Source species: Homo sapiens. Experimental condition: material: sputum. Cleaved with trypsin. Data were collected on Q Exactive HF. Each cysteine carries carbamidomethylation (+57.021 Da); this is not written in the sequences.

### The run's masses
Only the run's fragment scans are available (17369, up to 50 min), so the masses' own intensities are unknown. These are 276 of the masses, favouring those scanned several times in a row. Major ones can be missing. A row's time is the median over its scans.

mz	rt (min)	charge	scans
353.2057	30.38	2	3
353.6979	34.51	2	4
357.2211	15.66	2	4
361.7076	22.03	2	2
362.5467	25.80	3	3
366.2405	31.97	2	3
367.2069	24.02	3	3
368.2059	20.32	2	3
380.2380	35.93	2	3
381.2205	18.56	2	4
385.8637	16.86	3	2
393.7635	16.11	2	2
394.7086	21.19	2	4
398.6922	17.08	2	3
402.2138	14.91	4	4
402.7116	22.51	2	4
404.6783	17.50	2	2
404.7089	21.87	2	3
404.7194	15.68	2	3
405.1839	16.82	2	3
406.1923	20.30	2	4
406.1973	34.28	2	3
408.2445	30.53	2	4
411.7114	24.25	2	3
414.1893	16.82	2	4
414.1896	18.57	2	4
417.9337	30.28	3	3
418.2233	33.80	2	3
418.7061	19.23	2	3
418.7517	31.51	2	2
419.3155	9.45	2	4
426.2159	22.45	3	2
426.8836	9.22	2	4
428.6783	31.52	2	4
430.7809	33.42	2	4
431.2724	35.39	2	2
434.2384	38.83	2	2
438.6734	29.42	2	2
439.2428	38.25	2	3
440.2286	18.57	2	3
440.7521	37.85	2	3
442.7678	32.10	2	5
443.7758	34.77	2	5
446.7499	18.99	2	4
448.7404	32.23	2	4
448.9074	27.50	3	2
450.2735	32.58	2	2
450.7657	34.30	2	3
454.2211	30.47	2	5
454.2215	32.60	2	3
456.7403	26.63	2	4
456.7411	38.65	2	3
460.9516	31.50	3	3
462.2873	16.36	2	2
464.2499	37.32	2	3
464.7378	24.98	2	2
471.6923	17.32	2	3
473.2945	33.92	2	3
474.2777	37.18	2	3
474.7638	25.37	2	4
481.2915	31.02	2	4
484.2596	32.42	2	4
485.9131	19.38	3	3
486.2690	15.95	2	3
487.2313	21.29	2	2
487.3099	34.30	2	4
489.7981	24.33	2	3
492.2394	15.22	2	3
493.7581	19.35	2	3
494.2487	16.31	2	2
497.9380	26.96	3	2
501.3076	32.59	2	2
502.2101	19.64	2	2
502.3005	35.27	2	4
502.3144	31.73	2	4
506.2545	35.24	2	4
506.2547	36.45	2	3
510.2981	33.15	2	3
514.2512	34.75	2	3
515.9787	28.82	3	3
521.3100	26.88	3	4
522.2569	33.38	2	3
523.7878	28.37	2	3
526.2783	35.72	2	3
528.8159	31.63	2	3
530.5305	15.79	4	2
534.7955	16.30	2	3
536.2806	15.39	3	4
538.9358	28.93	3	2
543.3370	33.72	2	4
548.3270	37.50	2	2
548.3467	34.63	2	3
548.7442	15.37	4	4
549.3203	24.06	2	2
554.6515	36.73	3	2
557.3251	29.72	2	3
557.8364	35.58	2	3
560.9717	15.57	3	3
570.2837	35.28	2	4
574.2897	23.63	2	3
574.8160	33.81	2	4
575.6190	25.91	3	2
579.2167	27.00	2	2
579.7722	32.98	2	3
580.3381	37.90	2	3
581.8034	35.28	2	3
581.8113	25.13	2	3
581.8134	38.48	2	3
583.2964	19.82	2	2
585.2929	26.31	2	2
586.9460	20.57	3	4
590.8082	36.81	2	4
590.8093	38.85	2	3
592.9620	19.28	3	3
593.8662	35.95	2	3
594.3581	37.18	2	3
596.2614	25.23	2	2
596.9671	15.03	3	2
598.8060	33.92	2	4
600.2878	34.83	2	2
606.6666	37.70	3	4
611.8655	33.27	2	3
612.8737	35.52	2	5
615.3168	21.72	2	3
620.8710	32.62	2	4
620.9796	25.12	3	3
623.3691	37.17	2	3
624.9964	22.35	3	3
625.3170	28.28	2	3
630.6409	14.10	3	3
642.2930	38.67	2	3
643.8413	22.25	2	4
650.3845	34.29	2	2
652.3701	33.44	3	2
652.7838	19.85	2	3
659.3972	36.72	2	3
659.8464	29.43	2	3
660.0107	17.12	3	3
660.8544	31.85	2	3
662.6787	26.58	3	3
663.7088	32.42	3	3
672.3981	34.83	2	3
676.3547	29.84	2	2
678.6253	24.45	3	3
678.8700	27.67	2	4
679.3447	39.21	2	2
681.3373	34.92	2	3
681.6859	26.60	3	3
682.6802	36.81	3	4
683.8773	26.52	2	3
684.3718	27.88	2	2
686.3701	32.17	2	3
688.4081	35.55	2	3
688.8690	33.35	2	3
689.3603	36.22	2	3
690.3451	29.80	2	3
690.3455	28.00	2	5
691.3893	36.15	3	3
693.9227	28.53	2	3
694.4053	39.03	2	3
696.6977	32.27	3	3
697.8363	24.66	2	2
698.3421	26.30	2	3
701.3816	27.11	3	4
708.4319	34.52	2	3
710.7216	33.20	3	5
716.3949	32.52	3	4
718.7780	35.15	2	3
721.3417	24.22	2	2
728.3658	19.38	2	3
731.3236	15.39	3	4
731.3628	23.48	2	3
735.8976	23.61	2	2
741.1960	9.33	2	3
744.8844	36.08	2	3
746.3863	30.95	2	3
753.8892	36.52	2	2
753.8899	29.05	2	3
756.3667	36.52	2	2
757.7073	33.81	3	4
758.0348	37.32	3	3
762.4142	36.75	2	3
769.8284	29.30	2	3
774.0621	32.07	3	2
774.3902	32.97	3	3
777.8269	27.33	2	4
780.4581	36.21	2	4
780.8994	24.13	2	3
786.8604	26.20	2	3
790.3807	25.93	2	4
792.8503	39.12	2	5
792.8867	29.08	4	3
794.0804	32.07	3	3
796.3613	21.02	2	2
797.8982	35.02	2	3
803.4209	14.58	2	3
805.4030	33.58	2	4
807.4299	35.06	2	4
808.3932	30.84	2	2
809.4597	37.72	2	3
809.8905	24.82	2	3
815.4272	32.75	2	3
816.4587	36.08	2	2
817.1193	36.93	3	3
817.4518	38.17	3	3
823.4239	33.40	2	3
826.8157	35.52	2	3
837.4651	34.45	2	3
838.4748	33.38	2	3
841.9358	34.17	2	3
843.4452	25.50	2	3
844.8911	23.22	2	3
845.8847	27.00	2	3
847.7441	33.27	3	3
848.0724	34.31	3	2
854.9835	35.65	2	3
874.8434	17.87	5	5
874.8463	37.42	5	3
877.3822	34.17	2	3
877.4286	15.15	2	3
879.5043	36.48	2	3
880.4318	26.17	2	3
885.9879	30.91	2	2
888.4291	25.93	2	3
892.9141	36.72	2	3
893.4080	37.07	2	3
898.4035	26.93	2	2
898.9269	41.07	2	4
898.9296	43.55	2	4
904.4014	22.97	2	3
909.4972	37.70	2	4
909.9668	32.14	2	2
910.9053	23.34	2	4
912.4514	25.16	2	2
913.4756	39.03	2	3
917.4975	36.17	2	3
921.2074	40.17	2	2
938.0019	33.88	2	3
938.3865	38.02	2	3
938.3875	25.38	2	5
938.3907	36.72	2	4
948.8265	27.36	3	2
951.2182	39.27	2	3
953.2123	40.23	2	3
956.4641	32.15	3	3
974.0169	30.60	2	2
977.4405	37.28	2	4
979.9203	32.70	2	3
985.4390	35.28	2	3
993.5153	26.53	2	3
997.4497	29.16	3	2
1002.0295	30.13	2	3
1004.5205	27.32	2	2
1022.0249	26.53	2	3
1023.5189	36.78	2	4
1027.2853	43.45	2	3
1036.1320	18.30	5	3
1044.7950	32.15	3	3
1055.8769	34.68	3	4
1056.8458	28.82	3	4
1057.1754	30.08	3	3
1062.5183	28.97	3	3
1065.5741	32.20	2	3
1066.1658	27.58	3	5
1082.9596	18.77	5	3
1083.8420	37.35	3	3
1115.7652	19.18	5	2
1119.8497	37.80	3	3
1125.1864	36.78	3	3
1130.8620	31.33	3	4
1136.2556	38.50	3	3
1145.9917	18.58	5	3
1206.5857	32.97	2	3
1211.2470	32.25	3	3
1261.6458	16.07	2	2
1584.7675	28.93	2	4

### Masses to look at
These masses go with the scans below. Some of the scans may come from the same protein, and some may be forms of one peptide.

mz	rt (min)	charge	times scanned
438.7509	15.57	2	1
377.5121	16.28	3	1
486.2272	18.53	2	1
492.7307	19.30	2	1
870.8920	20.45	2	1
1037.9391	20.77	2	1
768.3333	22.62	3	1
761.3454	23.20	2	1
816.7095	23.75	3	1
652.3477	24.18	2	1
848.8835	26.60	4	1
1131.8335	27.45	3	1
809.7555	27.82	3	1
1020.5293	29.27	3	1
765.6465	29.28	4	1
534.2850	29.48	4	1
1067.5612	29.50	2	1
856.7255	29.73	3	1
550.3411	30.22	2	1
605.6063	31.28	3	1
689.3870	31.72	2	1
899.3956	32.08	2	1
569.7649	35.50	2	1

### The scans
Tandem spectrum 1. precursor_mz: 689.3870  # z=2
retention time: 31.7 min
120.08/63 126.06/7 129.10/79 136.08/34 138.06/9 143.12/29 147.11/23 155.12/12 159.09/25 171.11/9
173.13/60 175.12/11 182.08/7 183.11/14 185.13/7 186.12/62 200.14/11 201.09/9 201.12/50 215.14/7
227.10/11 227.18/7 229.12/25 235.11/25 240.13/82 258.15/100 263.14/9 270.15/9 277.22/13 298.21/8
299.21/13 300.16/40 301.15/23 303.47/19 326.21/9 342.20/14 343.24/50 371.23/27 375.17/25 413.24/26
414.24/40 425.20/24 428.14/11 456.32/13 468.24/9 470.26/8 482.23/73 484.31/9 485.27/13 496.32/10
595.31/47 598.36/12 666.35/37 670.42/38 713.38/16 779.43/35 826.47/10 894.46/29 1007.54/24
Sequences that fit:
- LSGLLDLALGKDY	firm
Marked peaks: 136.08 imm. Y, 143.12 internal GL-CO, 171.11 internal GL, 173.13 a2, 182.08 y1, 183.11 b2-H2O, 185.13 internal LA, 186.12 internal GK, 201.12 b2, 227.18 internal LL, 229.12 internal LD, 240.13 b3-H2O, 258.15 b3, 298.21 internal LAL, 299.21 internal LGK, 300.16 internal DLA, 301.15 internal GKD, 342.20 internal LLD, 343.24 a4, 371.23 b4, 413.24 internal LDLA, 414.24 internal LGKD, 425.20 y3, 456.32 a5, 482.23 y4, 484.31 b5, 595.31 y5, 666.35 y6, 779.43 y7, 894.46 y8, 1007.54 y9

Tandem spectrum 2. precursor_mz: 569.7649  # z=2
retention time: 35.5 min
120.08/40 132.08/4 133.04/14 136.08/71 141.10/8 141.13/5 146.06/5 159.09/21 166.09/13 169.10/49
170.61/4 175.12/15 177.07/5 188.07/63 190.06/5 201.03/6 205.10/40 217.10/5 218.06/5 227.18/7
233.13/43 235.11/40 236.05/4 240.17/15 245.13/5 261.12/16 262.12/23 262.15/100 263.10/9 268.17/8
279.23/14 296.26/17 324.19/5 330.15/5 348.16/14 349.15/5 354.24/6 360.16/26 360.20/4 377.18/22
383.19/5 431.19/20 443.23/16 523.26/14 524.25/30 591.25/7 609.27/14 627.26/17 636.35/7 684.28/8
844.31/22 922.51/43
Sequences that fit:
- DFPAVPYSGW	firm
Marked peaks: 120.08 imm. F, 136.08 imm. Y, 159.09 imm. W, 205.10 y1, 235.11 a2, 262.12 y2, 263.10 b2, 268.17 internal PAV, 330.15 internal PYS-H2O, 348.16 internal PYS, 349.15 y3, 360.16 b3, 431.19 b4, 591.25 y5-H2O, 609.27 y5

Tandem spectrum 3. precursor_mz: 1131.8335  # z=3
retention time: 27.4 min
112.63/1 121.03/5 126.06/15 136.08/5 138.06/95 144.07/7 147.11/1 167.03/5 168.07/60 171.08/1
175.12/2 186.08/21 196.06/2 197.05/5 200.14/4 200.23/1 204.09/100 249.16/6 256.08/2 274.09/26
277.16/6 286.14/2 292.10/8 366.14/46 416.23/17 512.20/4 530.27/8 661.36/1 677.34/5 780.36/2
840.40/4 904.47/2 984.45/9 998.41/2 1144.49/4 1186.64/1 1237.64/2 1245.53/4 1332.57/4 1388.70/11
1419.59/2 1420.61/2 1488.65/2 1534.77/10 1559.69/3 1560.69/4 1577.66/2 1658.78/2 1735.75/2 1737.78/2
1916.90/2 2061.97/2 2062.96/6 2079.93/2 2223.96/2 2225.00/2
Sequences that fit:
- IYVDAVIN[Deamidated]HMCGNAVSAGTSSTCGSYFNPGSR	tentative
- IYVDAVINHMCGN[Deamidated]AVSAGTSSTCGSYFNPGSR	tentative
Localization is not certain.
Marked peaks (top candidate): 136.08 imm. Y, 175.12 y1, 249.16 a2, 277.16 b2, 416.23 y4, 530.27 y5, 661.36 b6, 677.34 y6, 780.36 b14++, 840.40 y7, 984.45 y9, 1144.49 y10, 1245.53 y11, 1332.57 y12, 1419.59 y13, 1488.65 b13, 1559.69 b14, 1560.69 b14 M+1, 1577.66 y15, 1658.78 b15, 1735.75 y17, 2061.97 b20

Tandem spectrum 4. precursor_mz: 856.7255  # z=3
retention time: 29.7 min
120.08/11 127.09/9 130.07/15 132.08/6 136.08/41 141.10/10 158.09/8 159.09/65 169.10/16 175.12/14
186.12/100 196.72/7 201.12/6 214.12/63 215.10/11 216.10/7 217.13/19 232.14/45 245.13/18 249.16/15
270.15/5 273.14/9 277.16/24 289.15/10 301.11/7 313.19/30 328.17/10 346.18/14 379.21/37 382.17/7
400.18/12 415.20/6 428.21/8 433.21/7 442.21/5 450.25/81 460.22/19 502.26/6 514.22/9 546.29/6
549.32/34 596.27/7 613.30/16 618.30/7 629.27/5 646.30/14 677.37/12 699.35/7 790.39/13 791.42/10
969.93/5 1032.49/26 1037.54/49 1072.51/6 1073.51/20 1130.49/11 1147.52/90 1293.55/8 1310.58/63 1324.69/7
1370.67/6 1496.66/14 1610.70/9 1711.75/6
Sequences that fit:
- NVVDGQPFTNWYDN[Ammonia-loss]GSNQVAFGR	fair
- NVVDGQPFTNWYDNGSN[Ammonia-loss]QVAFGR	speculative
Localization is not certain.
Marked peaks (top candidate): 120.08 imm. F, 136.08 imm. Y, 158.09 y1-NH3, 159.09 imm. W, 175.12 y1, 186.12 a2, 214.12 b2, 215.10 internal VD, 216.10 internal TN, 217.13 internal PF-CO, 232.14 y2, 245.13 internal PF, 301.11 internal DGQ, 313.19 b3, 328.17 internal PFT-H2O, 346.18 internal PFT, 379.21 y3, 400.18 internal VDGQ, 428.21 b4, 450.25 y4, 460.22 internal PFTN, 549.32 y5, 596.27 b6-NH3, 613.30 b6, 646.30 internal PFTNW, 677.37 y6, 791.42 y7, 969.93 y17-NH3++, 1032.49 y10, 1072.51 b10, 1130.49 y11-NH3, 1147.52 y11, 1293.55 y12-NH3, 1310.58 y12, 1496.66 y13, 1610.70 y14, 1711.75 y15

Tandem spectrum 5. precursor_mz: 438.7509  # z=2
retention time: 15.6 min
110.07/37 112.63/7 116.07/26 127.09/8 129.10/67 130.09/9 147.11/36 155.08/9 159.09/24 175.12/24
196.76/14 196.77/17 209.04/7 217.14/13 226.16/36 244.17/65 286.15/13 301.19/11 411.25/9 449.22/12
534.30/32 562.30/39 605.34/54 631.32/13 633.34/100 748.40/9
Sequences that fit:
- ERYLAPK	firm
Marked peaks: 129.10 y1-H2O, 130.09 y1-NH3, 147.11 y1, 226.16 y2-H2O, 244.17 y2, 286.15 b2, 449.22 b3, 534.30 a4, 562.30 b4, 605.34 a5, 633.34 b5

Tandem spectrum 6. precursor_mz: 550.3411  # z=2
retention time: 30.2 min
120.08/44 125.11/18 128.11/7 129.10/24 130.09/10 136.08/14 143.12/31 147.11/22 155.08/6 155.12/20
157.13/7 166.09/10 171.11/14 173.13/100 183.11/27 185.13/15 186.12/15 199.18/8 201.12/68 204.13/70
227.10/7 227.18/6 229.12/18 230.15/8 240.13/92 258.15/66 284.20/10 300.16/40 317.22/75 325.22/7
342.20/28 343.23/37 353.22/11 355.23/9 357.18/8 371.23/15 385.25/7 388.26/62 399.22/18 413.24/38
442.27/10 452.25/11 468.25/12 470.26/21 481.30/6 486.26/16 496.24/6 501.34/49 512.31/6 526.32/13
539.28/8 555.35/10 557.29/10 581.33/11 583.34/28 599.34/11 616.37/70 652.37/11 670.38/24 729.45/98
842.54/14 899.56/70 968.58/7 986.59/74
Compared with scan 1, this peptide measures about 278.09 Da lighter. The peaks in common include scan 1's b2, b3 and b4. Shifted by that mass: that scan's y3 to 147.11 (y1 here), y4 to 204.13 (y2 here), y5 to 317.22 (y3 here), y6 to 388.26 (y4 here), y7 to 501.34 (y5 here).
Sequences that fit:
- LSGLLDLALGK	firm
Marked peaks: 129.10 y1-H2O, 130.09 y1-NH3, 143.12 internal GL-CO, 147.11 y1, 157.13 internal LA-CO, 171.11 internal GL, 173.13 a2, 183.11 b2-H2O, 185.13 internal LA, 186.12 y2-H2O, 199.18 internal LL-CO, 201.12 b2, 204.13 y2, 227.18 internal LL, 229.12 internal LD, 230.15 a3, 240.13 b3-H2O, 258.15 b3, 284.20 internal GLL, 300.16 internal DLA, 317.22 y3, 342.20 internal LLD, 343.23 a4, 353.22 b4-H2O, 355.23 internal LALG, 371.23 b4, 388.26 y4, 399.22 internal GLLD, 413.24 internal LDLA, 501.34 y5, 581.33 b6-H2O, 599.34 b6, 616.37 y6, 729.45 y7, 842.54 y8, 899.56 y9, 968.58 y10-H2O, 986.59 y10

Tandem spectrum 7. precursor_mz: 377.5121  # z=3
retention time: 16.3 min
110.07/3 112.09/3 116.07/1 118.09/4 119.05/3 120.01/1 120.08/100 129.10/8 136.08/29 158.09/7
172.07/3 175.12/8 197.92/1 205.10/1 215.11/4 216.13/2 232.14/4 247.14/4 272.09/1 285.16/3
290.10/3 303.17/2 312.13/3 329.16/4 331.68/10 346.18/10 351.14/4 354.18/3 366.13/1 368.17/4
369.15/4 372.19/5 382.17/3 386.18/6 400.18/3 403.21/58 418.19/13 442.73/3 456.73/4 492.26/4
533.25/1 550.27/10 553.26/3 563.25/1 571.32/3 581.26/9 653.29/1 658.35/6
Sequences that fit:
- KSSDYFGNGR	firm
Marked peaks: 112.09 imm. R-NH3, 120.08 imm. F, 136.08 imm. Y, 158.09 y1-NH3, 172.07 internal GN, 175.12 y1, 205.10 internal FG, 215.11 y2-NH3, 216.13 b2, 232.14 y2, 272.09 internal SSD-H2O, 285.16 b3-H2O, 290.10 internal SSD, 303.17 b3, 329.16 y3-NH3, 346.18 y3, 366.13 internal SDY, 386.18 y4-NH3, 400.18 b4-H2O, 403.21 y4, 418.19 b4, 533.25 y5-NH3, 550.27 y5, 553.26 a5, 563.25 b5-H2O, 581.26 b5

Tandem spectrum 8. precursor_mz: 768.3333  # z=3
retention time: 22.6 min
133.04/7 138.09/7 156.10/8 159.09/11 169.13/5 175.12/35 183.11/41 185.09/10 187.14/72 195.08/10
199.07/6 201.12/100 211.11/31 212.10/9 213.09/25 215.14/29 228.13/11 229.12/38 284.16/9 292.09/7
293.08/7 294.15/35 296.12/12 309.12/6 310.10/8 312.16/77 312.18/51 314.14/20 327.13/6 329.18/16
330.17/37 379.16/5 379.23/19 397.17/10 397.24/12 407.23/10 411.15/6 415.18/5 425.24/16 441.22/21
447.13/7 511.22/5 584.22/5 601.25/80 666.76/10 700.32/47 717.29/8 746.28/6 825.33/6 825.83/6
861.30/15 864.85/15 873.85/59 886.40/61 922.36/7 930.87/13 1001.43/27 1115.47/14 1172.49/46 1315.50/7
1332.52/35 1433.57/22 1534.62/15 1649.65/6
Sequences that fit:
- EVTINPDTTCGNDWVCEHR	firm
Marked peaks: 133.04 imm. C(cam), 159.09 imm. W, 175.12 y1, 185.09 internal PD-CO, 187.14 internal TI-CO, 201.12 a2, 211.11 b2-H2O, 212.10 internal NP, 213.09 internal PD, 215.14 internal TI, 228.13 internal IN, 229.12 b2, 296.12 internal PDT-H2O, 312.16 b3-H2O, 312.18 y2, 314.14 internal PDT, 327.13 internal NPD, 329.18 internal TIN, 330.17 b3, 415.18 internal PDTT, 425.24 b4-H2O, 441.22 y3, 447.13 internal CGND, 584.22 y4-NH3, 601.25 y4, 666.76 y10++, 700.32 y5, 717.29 y11++, 864.85 y14-H2O++, 873.85 y14++, 886.40 y6, 922.36 y15-NH3++, 930.87 y15++, 1001.43 y7, 1115.47 y8, 1172.49 y9, 1315.50 y10-NH3, 1332.52 y10, 1433.57 y11, 1534.62 y12, 1649.65 y13

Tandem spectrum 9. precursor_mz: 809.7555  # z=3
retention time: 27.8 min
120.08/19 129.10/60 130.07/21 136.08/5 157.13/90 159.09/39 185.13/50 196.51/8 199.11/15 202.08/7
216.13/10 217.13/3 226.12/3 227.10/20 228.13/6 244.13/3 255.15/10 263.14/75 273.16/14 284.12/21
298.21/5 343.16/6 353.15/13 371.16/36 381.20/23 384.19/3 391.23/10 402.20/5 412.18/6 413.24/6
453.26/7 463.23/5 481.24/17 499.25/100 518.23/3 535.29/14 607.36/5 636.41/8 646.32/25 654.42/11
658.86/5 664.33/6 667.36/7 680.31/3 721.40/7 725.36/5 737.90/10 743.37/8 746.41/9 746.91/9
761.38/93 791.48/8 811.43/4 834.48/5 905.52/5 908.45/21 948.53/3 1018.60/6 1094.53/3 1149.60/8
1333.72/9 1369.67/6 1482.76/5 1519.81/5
Sequences that fit:
- AILDKLHNLNSNWFPEGSKPF	firm
Marked peaks: 120.08 imm. F, 157.13 a2, 159.09 imm. W, 185.13 b2, 199.11 internal PE-CO, 202.08 internal NS, 216.13 internal SK, 227.10 internal PE, 228.13 internal NL, 244.13 internal DK, 255.15 internal GSK-H2O, 263.14 y2, 273.16 internal GSK, 284.12 internal PEG, 298.21 b3, 371.16 internal PEGS, 381.20 y7++, 391.23 y3, 402.20 internal EGSK, 413.24 b4, 453.26 b8++, 499.25 internal PEGSK, 535.29 y5, 636.41 b6-H2O, 646.32 y6-H2O, 654.42 b6, 658.86 b12-NH3++, 664.33 y6, 667.36 b12++, 743.37 y7-H2O, 761.38 y7, 791.48 b7, 905.52 b8, 908.45 y8, 1018.60 b9, 1094.53 y9, 1333.72 b12, 1519.81 b13

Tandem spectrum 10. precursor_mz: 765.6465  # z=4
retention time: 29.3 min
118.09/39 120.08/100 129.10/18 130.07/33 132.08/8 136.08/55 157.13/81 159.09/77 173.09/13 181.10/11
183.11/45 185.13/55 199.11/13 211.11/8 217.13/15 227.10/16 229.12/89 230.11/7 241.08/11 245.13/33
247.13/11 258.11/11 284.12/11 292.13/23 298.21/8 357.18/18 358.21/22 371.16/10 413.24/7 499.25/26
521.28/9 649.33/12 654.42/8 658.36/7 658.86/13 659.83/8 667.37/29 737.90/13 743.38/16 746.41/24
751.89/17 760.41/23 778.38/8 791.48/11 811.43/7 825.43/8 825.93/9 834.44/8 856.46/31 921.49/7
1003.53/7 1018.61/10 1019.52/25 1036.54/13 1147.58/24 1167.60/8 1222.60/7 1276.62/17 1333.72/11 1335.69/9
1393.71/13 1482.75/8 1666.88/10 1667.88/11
Against scan 9, this peptide measures about 632.31 Da heavier. Recurring here: scan 9's b2, b3, b4, b6, b7, b9, b12 and b12++. Moved by the same mass: scan 9's y5 to 1167.60 (y10 here), y7 to 1393.71 (y12 here).
Sequences that fit:
- AILDKLHNLNSNWFPEGSKPFIYQEV	good
Marked peaks: 118.09 y1, 120.08 imm. F, 136.08 imm. Y, 157.13 a2, 159.09 imm. W, 185.13 b2, 199.11 internal PE-CO, 217.13 internal FP-CO, 227.10 internal PE, 229.12 y2-H2O, 230.11 internal QE-CO, 245.13 internal FP, 247.13 y2, 258.11 internal QE, 284.12 internal PEG, 292.13 internal YQ, 298.21 b3, 357.18 y3-H2O, 358.21 internal PFI, 371.16 internal PEGS, 413.24 b4, 499.25 internal PEGSK, 521.28 internal PFIY, 654.42 b6, 658.36 b12-H2O++, 658.86 b12-NH3++, 667.37 b12++, 751.89 b13-NH3++, 760.41 b13++, 778.38 internal PFIYQE, 791.48 b7, 825.43 b14-NH3++, 825.93 b14-NH3++ M+1, 1018.61 b9, 1167.60 y10, 1333.72 b12, 1393.71 y12, 1666.88 b14, 1667.88 b14 M+1

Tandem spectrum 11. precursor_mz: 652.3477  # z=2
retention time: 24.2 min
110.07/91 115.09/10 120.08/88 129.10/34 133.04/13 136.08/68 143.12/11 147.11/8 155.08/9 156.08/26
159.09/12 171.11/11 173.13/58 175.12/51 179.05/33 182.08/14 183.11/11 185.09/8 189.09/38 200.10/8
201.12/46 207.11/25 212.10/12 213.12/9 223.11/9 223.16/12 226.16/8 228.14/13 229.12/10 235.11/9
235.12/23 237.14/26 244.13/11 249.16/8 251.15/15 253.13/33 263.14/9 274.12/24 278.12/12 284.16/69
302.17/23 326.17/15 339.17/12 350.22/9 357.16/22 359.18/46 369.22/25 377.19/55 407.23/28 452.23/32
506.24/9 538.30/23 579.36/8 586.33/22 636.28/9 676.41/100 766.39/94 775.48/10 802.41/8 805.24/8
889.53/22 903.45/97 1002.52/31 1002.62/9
Sequences that fit:
- TSIVHLFEW[Oxidation]R	good
Marked peaks: 110.07 imm. H, 120.08 imm. F, 159.09 imm. W, 173.13 internal SI-CO, 175.12 y1, 183.11 internal SI-H2O, 189.09 b2, 201.12 internal SI, 223.16 internal HL-CO, 237.14 internal VH, 251.15 internal HL, 284.16 b3-H2O, 302.17 b3, 350.22 internal IVH, 359.18 y2-H2O, 377.19 y2, 452.23 y6++, 506.24 y3, 538.30 b5, 636.28 y4-NH3, 766.39 y5, 903.45 y6, 1002.52 y7

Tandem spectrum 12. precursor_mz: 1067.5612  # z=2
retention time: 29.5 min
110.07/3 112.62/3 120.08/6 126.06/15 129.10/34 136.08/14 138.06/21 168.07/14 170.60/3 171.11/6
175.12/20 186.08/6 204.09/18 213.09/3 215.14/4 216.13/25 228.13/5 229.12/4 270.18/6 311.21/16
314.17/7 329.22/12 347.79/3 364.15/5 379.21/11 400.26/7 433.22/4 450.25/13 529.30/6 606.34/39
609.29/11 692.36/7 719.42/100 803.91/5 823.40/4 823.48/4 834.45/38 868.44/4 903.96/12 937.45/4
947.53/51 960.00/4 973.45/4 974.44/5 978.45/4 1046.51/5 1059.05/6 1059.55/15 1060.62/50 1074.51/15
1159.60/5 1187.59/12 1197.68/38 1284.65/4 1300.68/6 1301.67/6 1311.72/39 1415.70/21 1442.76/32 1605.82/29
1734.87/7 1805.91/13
Sequences that fit:
- SKIAEYMNHLIDIGVAGFR	firm
Marked peaks: 110.07 imm. H, 120.08 imm. F, 136.08 imm. Y, 171.11 internal IG, 175.12 y1, 216.13 b2, 228.13 internal GVA, 229.12 internal ID, 270.18 internal IGV, 311.21 b3-H2O, 314.17 internal IAE, 329.22 b3, 364.15 internal AEY, 379.21 y3, 400.26 b4, 433.22 y4-NH3, 450.25 y4, 529.30 b5, 606.34 y6, 692.36 b6, 719.42 y7, 823.40 b7, 834.45 y8, 937.45 b8, 947.53 y9, 960.00 y17++, 1046.51 a9, 1059.05 parent-NH3++, 1059.55 parent-NH3++ M+1, 1060.62 y10, 1074.51 b9, 1159.60 a10, 1187.59 b10, 1197.68 y11, 1300.68 b11, 1301.67 b11 M+1, 1311.72 y12, 1415.70 b12, 1442.76 y13, 1605.82 y14, 1734.87 y15, 1805.91 y16

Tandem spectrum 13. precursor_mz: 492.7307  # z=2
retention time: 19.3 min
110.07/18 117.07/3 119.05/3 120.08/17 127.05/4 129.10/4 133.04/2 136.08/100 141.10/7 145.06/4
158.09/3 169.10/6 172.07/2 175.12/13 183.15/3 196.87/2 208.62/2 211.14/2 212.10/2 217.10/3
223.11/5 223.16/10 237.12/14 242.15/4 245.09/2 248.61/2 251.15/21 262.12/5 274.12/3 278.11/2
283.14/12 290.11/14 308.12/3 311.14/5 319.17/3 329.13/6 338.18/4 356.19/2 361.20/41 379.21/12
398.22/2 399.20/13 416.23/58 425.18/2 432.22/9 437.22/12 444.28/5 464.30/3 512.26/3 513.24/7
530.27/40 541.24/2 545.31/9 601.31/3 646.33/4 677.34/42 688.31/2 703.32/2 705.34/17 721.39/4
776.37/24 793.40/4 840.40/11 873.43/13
Sequences that fit:
- GSYFNPGSR	firm
Marked peaks: 117.07 a2, 120.08 imm. F, 127.05 b2-H2O, 136.08 imm. Y, 145.06 b2, 158.09 y1-NH3, 175.12 y1, 208.62 y4++, 212.10 internal NP, 262.12 internal FN, 283.14 internal YF-CO, 290.11 b3-H2O, 308.12 b3, 311.14 internal YF, 319.17 y3, 398.22 y4-H2O, 399.20 y4-NH3, 416.23 y4, 425.18 internal YFN, 512.26 y5-H2O, 513.24 y5-NH3, 530.27 y5, 677.34 y6, 840.40 y7

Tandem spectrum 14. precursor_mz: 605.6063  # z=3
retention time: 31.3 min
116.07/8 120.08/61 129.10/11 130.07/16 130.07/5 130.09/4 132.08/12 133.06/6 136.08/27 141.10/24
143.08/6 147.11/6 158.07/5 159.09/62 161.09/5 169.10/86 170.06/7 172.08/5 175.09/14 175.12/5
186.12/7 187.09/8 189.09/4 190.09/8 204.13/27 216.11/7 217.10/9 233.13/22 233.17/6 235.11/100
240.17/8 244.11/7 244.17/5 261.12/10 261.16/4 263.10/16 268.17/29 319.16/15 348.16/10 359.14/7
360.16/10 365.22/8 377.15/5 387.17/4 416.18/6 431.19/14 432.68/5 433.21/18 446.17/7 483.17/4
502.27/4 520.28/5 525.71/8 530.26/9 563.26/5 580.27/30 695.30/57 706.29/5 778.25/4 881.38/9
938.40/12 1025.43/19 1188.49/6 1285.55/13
Relative to scan 2, the neutral mass is about 676.28 Da heavier. Shared peaks include scan 2's b2, b3 and b4. Moved by the same mass: that scan's y1 to 881.38 (y7 here), y2 to 938.40 (y8 here), y3 to 1025.43 (y9 here), y5 to 1285.55 (y11 here).
Sequences that fit:
- DFPAVPYSGWDFNDGK	firm
Marked peaks: 120.08 imm. F, 129.10 y1-H2O, 130.09 y1-NH3, 136.08 imm. Y, 141.10 internal PA-CO, 147.11 y1, 159.09 imm. W, 169.10 internal PA, 186.12 y2-H2O, 204.13 y2, 216.11 internal GW-CO, 233.13 internal PY-CO, 235.11 a2, 244.11 internal GW, 261.12 internal PY, 263.10 b2, 268.17 internal PAV, 319.16 y3, 348.16 y6++, 359.14 internal GWD, 360.16 b3, 365.22 internal PAVP, 377.15 internal DFN, 416.18 y4-NH3, 431.19 b4, 432.68 y7-NH3++, 433.21 y4, 446.17 internal SGWD, 502.27 a5, 530.26 b5, 580.27 y5, 695.30 y6, 706.29 internal PYSGWD, 881.38 y7, 938.40 y8, 1025.43 y9, 1188.49 y10, 1285.55 y11

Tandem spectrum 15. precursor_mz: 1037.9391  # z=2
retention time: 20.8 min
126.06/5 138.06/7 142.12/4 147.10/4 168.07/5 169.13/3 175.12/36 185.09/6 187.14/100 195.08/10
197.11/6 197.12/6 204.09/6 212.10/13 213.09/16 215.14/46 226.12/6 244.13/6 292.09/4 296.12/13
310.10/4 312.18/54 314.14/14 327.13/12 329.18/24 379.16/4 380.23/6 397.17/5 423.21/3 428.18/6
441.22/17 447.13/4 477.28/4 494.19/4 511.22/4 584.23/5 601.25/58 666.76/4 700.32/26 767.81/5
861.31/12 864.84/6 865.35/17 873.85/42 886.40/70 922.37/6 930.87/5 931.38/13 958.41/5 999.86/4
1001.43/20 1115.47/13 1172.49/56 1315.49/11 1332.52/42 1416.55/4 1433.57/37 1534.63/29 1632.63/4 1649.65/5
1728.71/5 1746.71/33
Relative to scan 8, this peptide measures about 228.11 Da lighter. Shared peaks include scan 8's y9, y10, y10++, y11, y12, y13, y14++ and y15++.
Sequences that fit:
- TINPDTTCGNDWVCEHR	firm
Marked peaks: 175.12 y1, 185.09 internal PD-CO, 187.14 a2, 212.10 internal NP, 213.09 internal PD, 215.14 b2, 296.12 internal PDT-H2O, 312.18 y2, 314.14 internal PDT, 327.13 internal NPD, 329.18 b3, 423.21 y3-H2O, 428.18 internal NPDT, 441.22 y3, 447.13 internal CGND, 584.23 y4-NH3, 601.25 y4, 666.76 y10++, 700.32 y5, 767.81 y12++, 864.84 y14-H2O++, 873.85 y14++, 886.40 y6, 922.37 y15-NH3++, 930.87 y15++, 1001.43 y7, 1115.47 y8, 1172.49 y9, 1315.49 y10-NH3, 1332.52 y10, 1416.55 y11-NH3, 1433.57 y11, 1534.63 y12, 1632.63 y13-NH3, 1649.65 y13, 1746.71 y14

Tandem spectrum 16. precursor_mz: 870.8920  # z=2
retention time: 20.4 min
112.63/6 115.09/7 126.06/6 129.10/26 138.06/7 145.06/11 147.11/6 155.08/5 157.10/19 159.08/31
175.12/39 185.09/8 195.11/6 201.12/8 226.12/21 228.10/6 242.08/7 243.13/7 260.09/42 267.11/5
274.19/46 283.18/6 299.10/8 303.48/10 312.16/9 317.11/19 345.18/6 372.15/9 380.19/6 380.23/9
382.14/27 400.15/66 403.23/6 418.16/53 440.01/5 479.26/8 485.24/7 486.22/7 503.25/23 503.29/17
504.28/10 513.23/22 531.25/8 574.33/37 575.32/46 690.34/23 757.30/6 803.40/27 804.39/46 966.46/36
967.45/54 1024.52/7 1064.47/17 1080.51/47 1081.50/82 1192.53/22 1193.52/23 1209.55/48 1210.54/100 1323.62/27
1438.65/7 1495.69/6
Sequences that fit:
- TGSGDIENYNDATQ[Deamidated]VR	good
Marked peaks: 145.06 internal GS, 159.08 b2, 175.12 y1, 228.10 b3-H2O, 242.08 internal SGD-H2O, 243.13 internal IE, 260.09 internal SGD, 274.19 y2, 317.11 internal GSGD, 400.15 b5-H2O, 403.23 y3, 418.16 b5, 503.25 a6, 504.28 y4, 513.23 b6-H2O, 531.25 b6, 575.32 y5, 690.34 y6, 757.30 b8-NH3, 804.39 y7, 967.45 y8, 1064.47 y9-NH3, 1081.50 y9, 1192.53 y10-H2O, 1193.52 y10-NH3, 1210.54 y10, 1323.62 y11, 1438.65 y12, 1495.69 y13

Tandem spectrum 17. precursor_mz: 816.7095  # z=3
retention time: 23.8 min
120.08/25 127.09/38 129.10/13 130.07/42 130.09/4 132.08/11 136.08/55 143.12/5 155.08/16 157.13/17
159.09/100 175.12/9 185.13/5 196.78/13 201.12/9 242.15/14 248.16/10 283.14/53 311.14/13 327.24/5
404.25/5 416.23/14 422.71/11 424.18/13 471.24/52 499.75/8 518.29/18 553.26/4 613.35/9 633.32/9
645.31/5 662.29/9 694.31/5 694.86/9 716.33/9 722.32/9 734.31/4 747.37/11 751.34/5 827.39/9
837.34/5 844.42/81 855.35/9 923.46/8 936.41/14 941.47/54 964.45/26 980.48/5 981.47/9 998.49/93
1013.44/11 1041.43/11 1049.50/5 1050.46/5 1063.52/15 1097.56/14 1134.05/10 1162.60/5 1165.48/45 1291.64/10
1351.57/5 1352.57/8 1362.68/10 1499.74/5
Sequences that fit:
- YFEN[Ammonia-loss]GKDVNDWVGPPNDNGVTK	fair
Marked peaks: 120.08 imm. F, 127.09 internal GP-CO, 129.10 y1-H2O, 130.09 y1-NH3, 136.08 imm. Y, 155.08 internal GP, 159.09 imm. W, 201.12 internal VT, 248.16 y2, 283.14 a2, 311.14 b2, 404.25 y4, 422.71 y8++, 424.18 internal PPND, 471.24 y9++, 499.75 y10++, 518.29 y5, 633.32 y6, 722.32 b6, 747.37 y7, 827.39 y8-NH3, 837.34 b7, 844.42 y8, 923.46 y9-H2O, 936.41 b8, 941.47 y9, 980.48 y10-H2O, 981.47 y10-NH3, 998.49 y10, 1050.46 b9, 1097.56 y11, 1165.48 b10, 1351.57 b11

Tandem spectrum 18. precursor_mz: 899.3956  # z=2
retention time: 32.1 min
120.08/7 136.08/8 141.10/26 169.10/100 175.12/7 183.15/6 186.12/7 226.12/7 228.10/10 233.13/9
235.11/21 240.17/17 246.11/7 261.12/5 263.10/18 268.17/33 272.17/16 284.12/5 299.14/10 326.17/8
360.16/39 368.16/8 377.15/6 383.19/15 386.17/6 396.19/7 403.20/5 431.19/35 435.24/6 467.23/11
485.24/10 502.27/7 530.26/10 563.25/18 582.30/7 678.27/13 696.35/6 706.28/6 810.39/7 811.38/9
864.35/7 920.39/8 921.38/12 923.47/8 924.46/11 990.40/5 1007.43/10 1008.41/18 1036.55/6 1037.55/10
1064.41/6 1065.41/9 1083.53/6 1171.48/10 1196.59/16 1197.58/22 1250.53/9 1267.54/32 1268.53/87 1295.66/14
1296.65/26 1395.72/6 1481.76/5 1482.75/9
Against scan 14, this peptide measures about 17.02 Da lighter. The peaks in common include that scan's b2, b3, b4 and b5. Moved by the same mass: scan 14's y5 to 563.25, y6 to 678.27, y7 to 864.35, y8 to 921.38, y9 to 1008.41.
Sequences that fit:
- DFPAVPYSGWDFN[Ammonia-loss]DGK	fair
Marked peaks: 120.08 imm. F, 136.08 imm. Y, 186.12 y2-H2O, 235.11 a2, 263.10 b2, 268.17 internal PAV, 360.16 b3, 403.20 a4, 431.19 b4, 502.27 a5, 530.26 b5, 563.25 y5, 678.27 y6, 706.28 internal PYSGWD, 864.35 y7, 921.38 y8, 990.40 y9-H2O, 1008.41 y9, 1171.48 y10, 1268.53 y11

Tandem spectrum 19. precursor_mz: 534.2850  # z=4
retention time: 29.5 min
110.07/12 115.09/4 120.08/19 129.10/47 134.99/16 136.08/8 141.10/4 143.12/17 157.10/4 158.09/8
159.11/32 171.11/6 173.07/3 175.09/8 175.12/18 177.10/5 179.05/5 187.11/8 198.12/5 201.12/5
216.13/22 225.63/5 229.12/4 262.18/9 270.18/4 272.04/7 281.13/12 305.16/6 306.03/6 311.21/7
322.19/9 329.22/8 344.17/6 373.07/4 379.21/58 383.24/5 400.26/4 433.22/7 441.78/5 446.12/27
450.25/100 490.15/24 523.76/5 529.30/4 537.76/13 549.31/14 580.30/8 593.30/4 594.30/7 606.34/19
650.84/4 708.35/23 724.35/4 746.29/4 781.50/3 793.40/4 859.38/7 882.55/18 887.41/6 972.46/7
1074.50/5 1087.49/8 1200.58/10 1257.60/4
The same neutral mass as scan 12, at another charge and at about the same time. Shared peaks include that scan's b3, b4, b5, b9, y1, y3, y4 and y6.
Sequences that fit:
- SKIAEYMNHLIDIGVAGFR	firm
Marked peaks: 110.07 imm. H, 120.08 imm. F, 129.10 internal GV-CO, 136.08 imm. Y, 143.12 internal IG-CO, 157.10 internal GV, 158.09 y1-NH3, 171.11 internal IG, 175.12 y1, 198.12 b2-H2O, 201.12 internal ID-CO, 216.13 b2, 225.63 y4++, 229.12 internal ID, 270.18 internal IGV, 305.16 y2-NH3, 311.21 b3-H2O, 322.19 y2, 329.22 b3, 379.21 y3, 400.26 b4, 433.22 y4-NH3, 450.25 y4, 529.30 b5, 537.76 b9++, 549.31 y5, 594.30 b10++, 606.34 y6, 650.84 b11++, 708.35 b12++, 793.40 b14++, 1074.50 b9

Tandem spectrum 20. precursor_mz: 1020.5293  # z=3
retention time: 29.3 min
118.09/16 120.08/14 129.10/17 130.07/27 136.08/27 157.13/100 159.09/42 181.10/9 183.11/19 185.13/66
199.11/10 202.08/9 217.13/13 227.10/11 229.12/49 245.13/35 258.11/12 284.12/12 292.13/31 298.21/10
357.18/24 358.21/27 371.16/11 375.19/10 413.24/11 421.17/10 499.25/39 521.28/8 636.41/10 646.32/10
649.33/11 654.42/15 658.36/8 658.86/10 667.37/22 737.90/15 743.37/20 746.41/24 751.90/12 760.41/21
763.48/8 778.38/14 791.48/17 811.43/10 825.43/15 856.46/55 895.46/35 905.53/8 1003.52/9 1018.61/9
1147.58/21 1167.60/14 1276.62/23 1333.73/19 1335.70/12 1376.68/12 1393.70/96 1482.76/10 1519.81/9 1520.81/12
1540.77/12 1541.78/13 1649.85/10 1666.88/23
The same neutral mass as scan 10, at another charge and at about the same time. The peaks in common include that scan's b9, b12, b12++, b13++, b14, y1, y10 and y12.
Sequences that fit:
- AILDKLHNLNSNWFPEGSKPFIYQEV	firm
Marked peaks: 118.09 y1, 120.08 imm. F, 136.08 imm. Y, 157.13 a2, 159.09 imm. W, 185.13 b2, 199.11 internal PE-CO, 202.08 internal NS, 217.13 internal FP-CO, 227.10 internal PE, 229.12 y2-H2O, 245.13 internal FP, 258.11 internal QE, 284.12 internal PEG, 292.13 internal YQ, 298.21 b3, 357.18 y3-H2O, 358.21 internal PFI, 371.16 internal PEGS, 375.19 y3, 413.24 b4, 421.17 internal YQE, 499.25 internal PEGSK, 521.28 internal PFIY, 636.41 b6-H2O, 654.42 b6, 658.36 b12-H2O++, 658.86 b12-NH3++, 667.37 b12++, 751.90 b13-NH3++, 760.41 b13++, 763.48 a7, 778.38 internal PFIYQE, 791.48 b7, 825.43 b14-NH3++, 895.46 y7, 905.53 b8, 1018.61 b9, 1167.60 y10, 1333.73 b12, 1376.68 y12-NH3, 1393.70 y12, 1519.81 b13, 1520.81 b13 M+1, 1540.77 y13, 1541.78 y13 M+1, 1649.85 b14-NH3, 1666.88 b14

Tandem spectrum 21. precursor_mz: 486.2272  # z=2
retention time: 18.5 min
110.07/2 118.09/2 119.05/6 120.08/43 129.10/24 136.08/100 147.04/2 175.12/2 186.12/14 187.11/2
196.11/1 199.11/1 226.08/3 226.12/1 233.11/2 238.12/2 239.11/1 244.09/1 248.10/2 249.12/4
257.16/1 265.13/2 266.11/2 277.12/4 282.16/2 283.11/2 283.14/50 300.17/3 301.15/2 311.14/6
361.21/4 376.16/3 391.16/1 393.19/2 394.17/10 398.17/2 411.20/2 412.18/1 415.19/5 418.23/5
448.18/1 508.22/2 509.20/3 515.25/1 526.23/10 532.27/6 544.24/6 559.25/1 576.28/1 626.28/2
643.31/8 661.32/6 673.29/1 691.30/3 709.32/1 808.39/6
Sequences that fit:
- YFENGKDV	firm
Marked peaks: 118.09 y1, 120.08 imm. F, 136.08 imm. Y, 186.12 internal GK, 226.08 internal EN-H2O, 233.11 y2, 244.09 internal EN, 249.12 internal FE-CO, 277.12 internal FE, 283.14 a2, 300.17 internal NGK, 301.15 internal GKD, 311.14 b2, 361.21 y3, 391.16 internal FEN, 415.19 internal NGKD, 418.23 y4, 448.18 internal FENG, 515.25 y5-NH3, 532.27 y5, 643.31 y6-H2O, 661.32 y6, 808.39 y7

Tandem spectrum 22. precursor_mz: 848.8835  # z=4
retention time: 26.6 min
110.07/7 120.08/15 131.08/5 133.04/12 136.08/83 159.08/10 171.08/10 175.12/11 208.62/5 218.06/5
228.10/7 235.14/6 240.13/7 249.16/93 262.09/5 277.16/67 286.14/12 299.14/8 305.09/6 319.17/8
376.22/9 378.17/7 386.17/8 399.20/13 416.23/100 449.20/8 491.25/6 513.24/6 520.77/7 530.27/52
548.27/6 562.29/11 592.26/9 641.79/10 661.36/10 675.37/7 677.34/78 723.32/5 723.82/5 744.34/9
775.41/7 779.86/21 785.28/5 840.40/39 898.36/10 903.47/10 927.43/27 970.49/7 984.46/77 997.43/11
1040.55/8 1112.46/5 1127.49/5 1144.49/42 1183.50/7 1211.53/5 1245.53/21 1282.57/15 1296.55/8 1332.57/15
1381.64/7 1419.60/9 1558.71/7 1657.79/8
Compared with scan 13, the neutral mass is about 2408.06 Da heavier. Recurring here: scan 13's y1, y3, y4, y4++, y5, y6 and y7.
Sequences that fit:
- IYVDAVINHMCGNAVSAGTSSTCGSYFNPGSR	firm
Marked peaks: 110.07 imm. H, 120.08 imm. F, 131.08 internal SA-CO, 133.04 imm. C(cam), 136.08 imm. Y, 159.08 internal SA, 175.12 y1, 208.62 y4++, 218.06 internal CG, 249.16 a2, 262.09 internal TC, 277.16 b2, 286.14 internal VDA, 305.09 internal CGS, 319.17 y3, 376.22 b3, 378.17 internal YVD, 399.20 y4-NH3, 416.23 y4, 449.20 internal YVDA, 491.25 b4, 513.24 y5-NH3, 530.27 y5, 562.29 b5, 661.36 b6, 677.34 y6, 744.34 b13++, 779.86 b14++, 840.40 y7, 927.43 y8, 984.46 y9, 1144.49 y10, 1245.53 y11, 1332.57 y12, 1419.60 y13, 1558.71 b14, 1657.79 b15

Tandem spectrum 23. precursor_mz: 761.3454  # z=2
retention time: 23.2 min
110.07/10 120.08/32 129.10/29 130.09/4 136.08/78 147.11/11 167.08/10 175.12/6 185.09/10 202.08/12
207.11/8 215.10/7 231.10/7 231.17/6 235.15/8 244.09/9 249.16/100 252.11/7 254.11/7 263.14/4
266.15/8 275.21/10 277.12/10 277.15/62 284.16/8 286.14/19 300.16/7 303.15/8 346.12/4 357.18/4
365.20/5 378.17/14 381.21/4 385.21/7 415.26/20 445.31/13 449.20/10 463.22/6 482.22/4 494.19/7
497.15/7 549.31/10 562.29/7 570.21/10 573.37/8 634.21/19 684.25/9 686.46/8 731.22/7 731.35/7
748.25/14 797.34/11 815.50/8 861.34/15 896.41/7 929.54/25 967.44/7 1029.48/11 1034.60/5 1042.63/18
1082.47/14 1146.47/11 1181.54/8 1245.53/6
Sequences that fit:
- IYVDAVINHM[Oxidation]CGN	firm
Marked peaks: 110.07 imm. H, 136.08 imm. Y, 249.16 a2, 277.15 b2, 286.14 internal VDA, 365.20 internal INH, 378.17 internal YVD, 385.21 internal VDAV, 449.20 internal YVDA, 497.15 y4, 562.29 b5, 570.21 y5-CH4SO, 634.21 y5, 684.25 y6-CH4SO, 731.22 y6-NH3, 748.25 y6, 797.34 y7-CH4SO, 861.34 y7, 967.44 y9-CH4SO, 1082.47 y10-CH4SO, 1146.47 y10, 1181.54 y11-CH4SO, 1245.53 y11

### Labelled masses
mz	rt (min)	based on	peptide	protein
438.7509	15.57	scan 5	ERYLAPK	AMY1A (or a close relative)
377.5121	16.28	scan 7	KSSDYFGNGR	AMY1A (or a close relative)
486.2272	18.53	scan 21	YFENGKDV	AMY1A
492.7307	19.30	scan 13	GSYFNPGSR	AMY1A (or a close relative)
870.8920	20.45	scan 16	TGSGDIENYNDATQ[Deamidated]VR	AMY1A (or a close relative)
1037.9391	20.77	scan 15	TINPDTTCGNDWVCEHR	AMY1A (or a close relative)
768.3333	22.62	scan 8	EVTINPDTTCGNDWVCEHR	AMY1A (or a close relative)
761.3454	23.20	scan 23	IYVDAVINHM[Oxidation]CGN	AMY1A (or a close relative)
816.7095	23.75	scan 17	YFEN[Ammonia-loss]GKDVNDWVGPPNDNGVTK (uncertain)	AMY1A, if the peptide is right
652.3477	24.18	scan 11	TSIVHLFEW[Oxidation]R	AMY1A (or a close relative)
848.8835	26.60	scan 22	IYVDAVINHMCGNAVSAGTSSTCGSYFNPGSR	AMY1A (or a close relative)
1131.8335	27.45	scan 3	IYVDAVIN[Deamidated]HMCGNAVSAGTSSTCGSYFNPGSR (site uncertain)	AMY1A (or a close relative)
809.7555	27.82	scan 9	AILDKLHNLNSNWFPEGSKPF	AMY1A
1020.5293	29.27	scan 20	AILDKLHNLNSNWFPEGSKPFIYQEV	AMY1A
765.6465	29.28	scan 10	AILDKLHNLNSNWFPEGSKPFIYQEV	AMY1A
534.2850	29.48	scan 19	SKIAEYMNHLIDIGVAGFR	AMY1A (or a close relative)
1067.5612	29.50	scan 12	SKIAEYMNHLIDIGVAGFR	AMY1A (or a close relative)
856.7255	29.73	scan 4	NVVDGQPFTNWYDN[Ammonia-loss]GSNQVAFGR (uncertain)	AMY1A (or a close relative), if the peptide is right
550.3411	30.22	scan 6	LSGLLDLALGK	AMY1A
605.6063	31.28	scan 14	DFPAVPYSGWDFNDGK	AMY1A (or a close relative)
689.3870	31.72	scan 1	LSGLLDLALGKDY	AMY1A
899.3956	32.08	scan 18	DFPAVPYSGWDFN[Ammonia-loss]DGK (uncertain)	AMY1A (or a close relative), if the peptide is right
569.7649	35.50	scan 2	DFPAVPYSGW	AMY1A (or a close relative)

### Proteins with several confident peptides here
- Scans 1, 2, 3, 5, 6, 7, 8, 9, 10, 11, 12, 13, 14, 15, 16, 19, 20, 21, 22 and 23: 17 peptides of Alpha-amylase 1A (AMY1A, P0DUB6). These scans cover residues 26-35, 44-50, 108-155, 158-173, 177-189, 192-210, 224-249, 258-267, 362-369 and 384-402 of its 511 residues. 12 of the peptides could also come from a close relative. Scans 4, 17 and 18 may belong here too.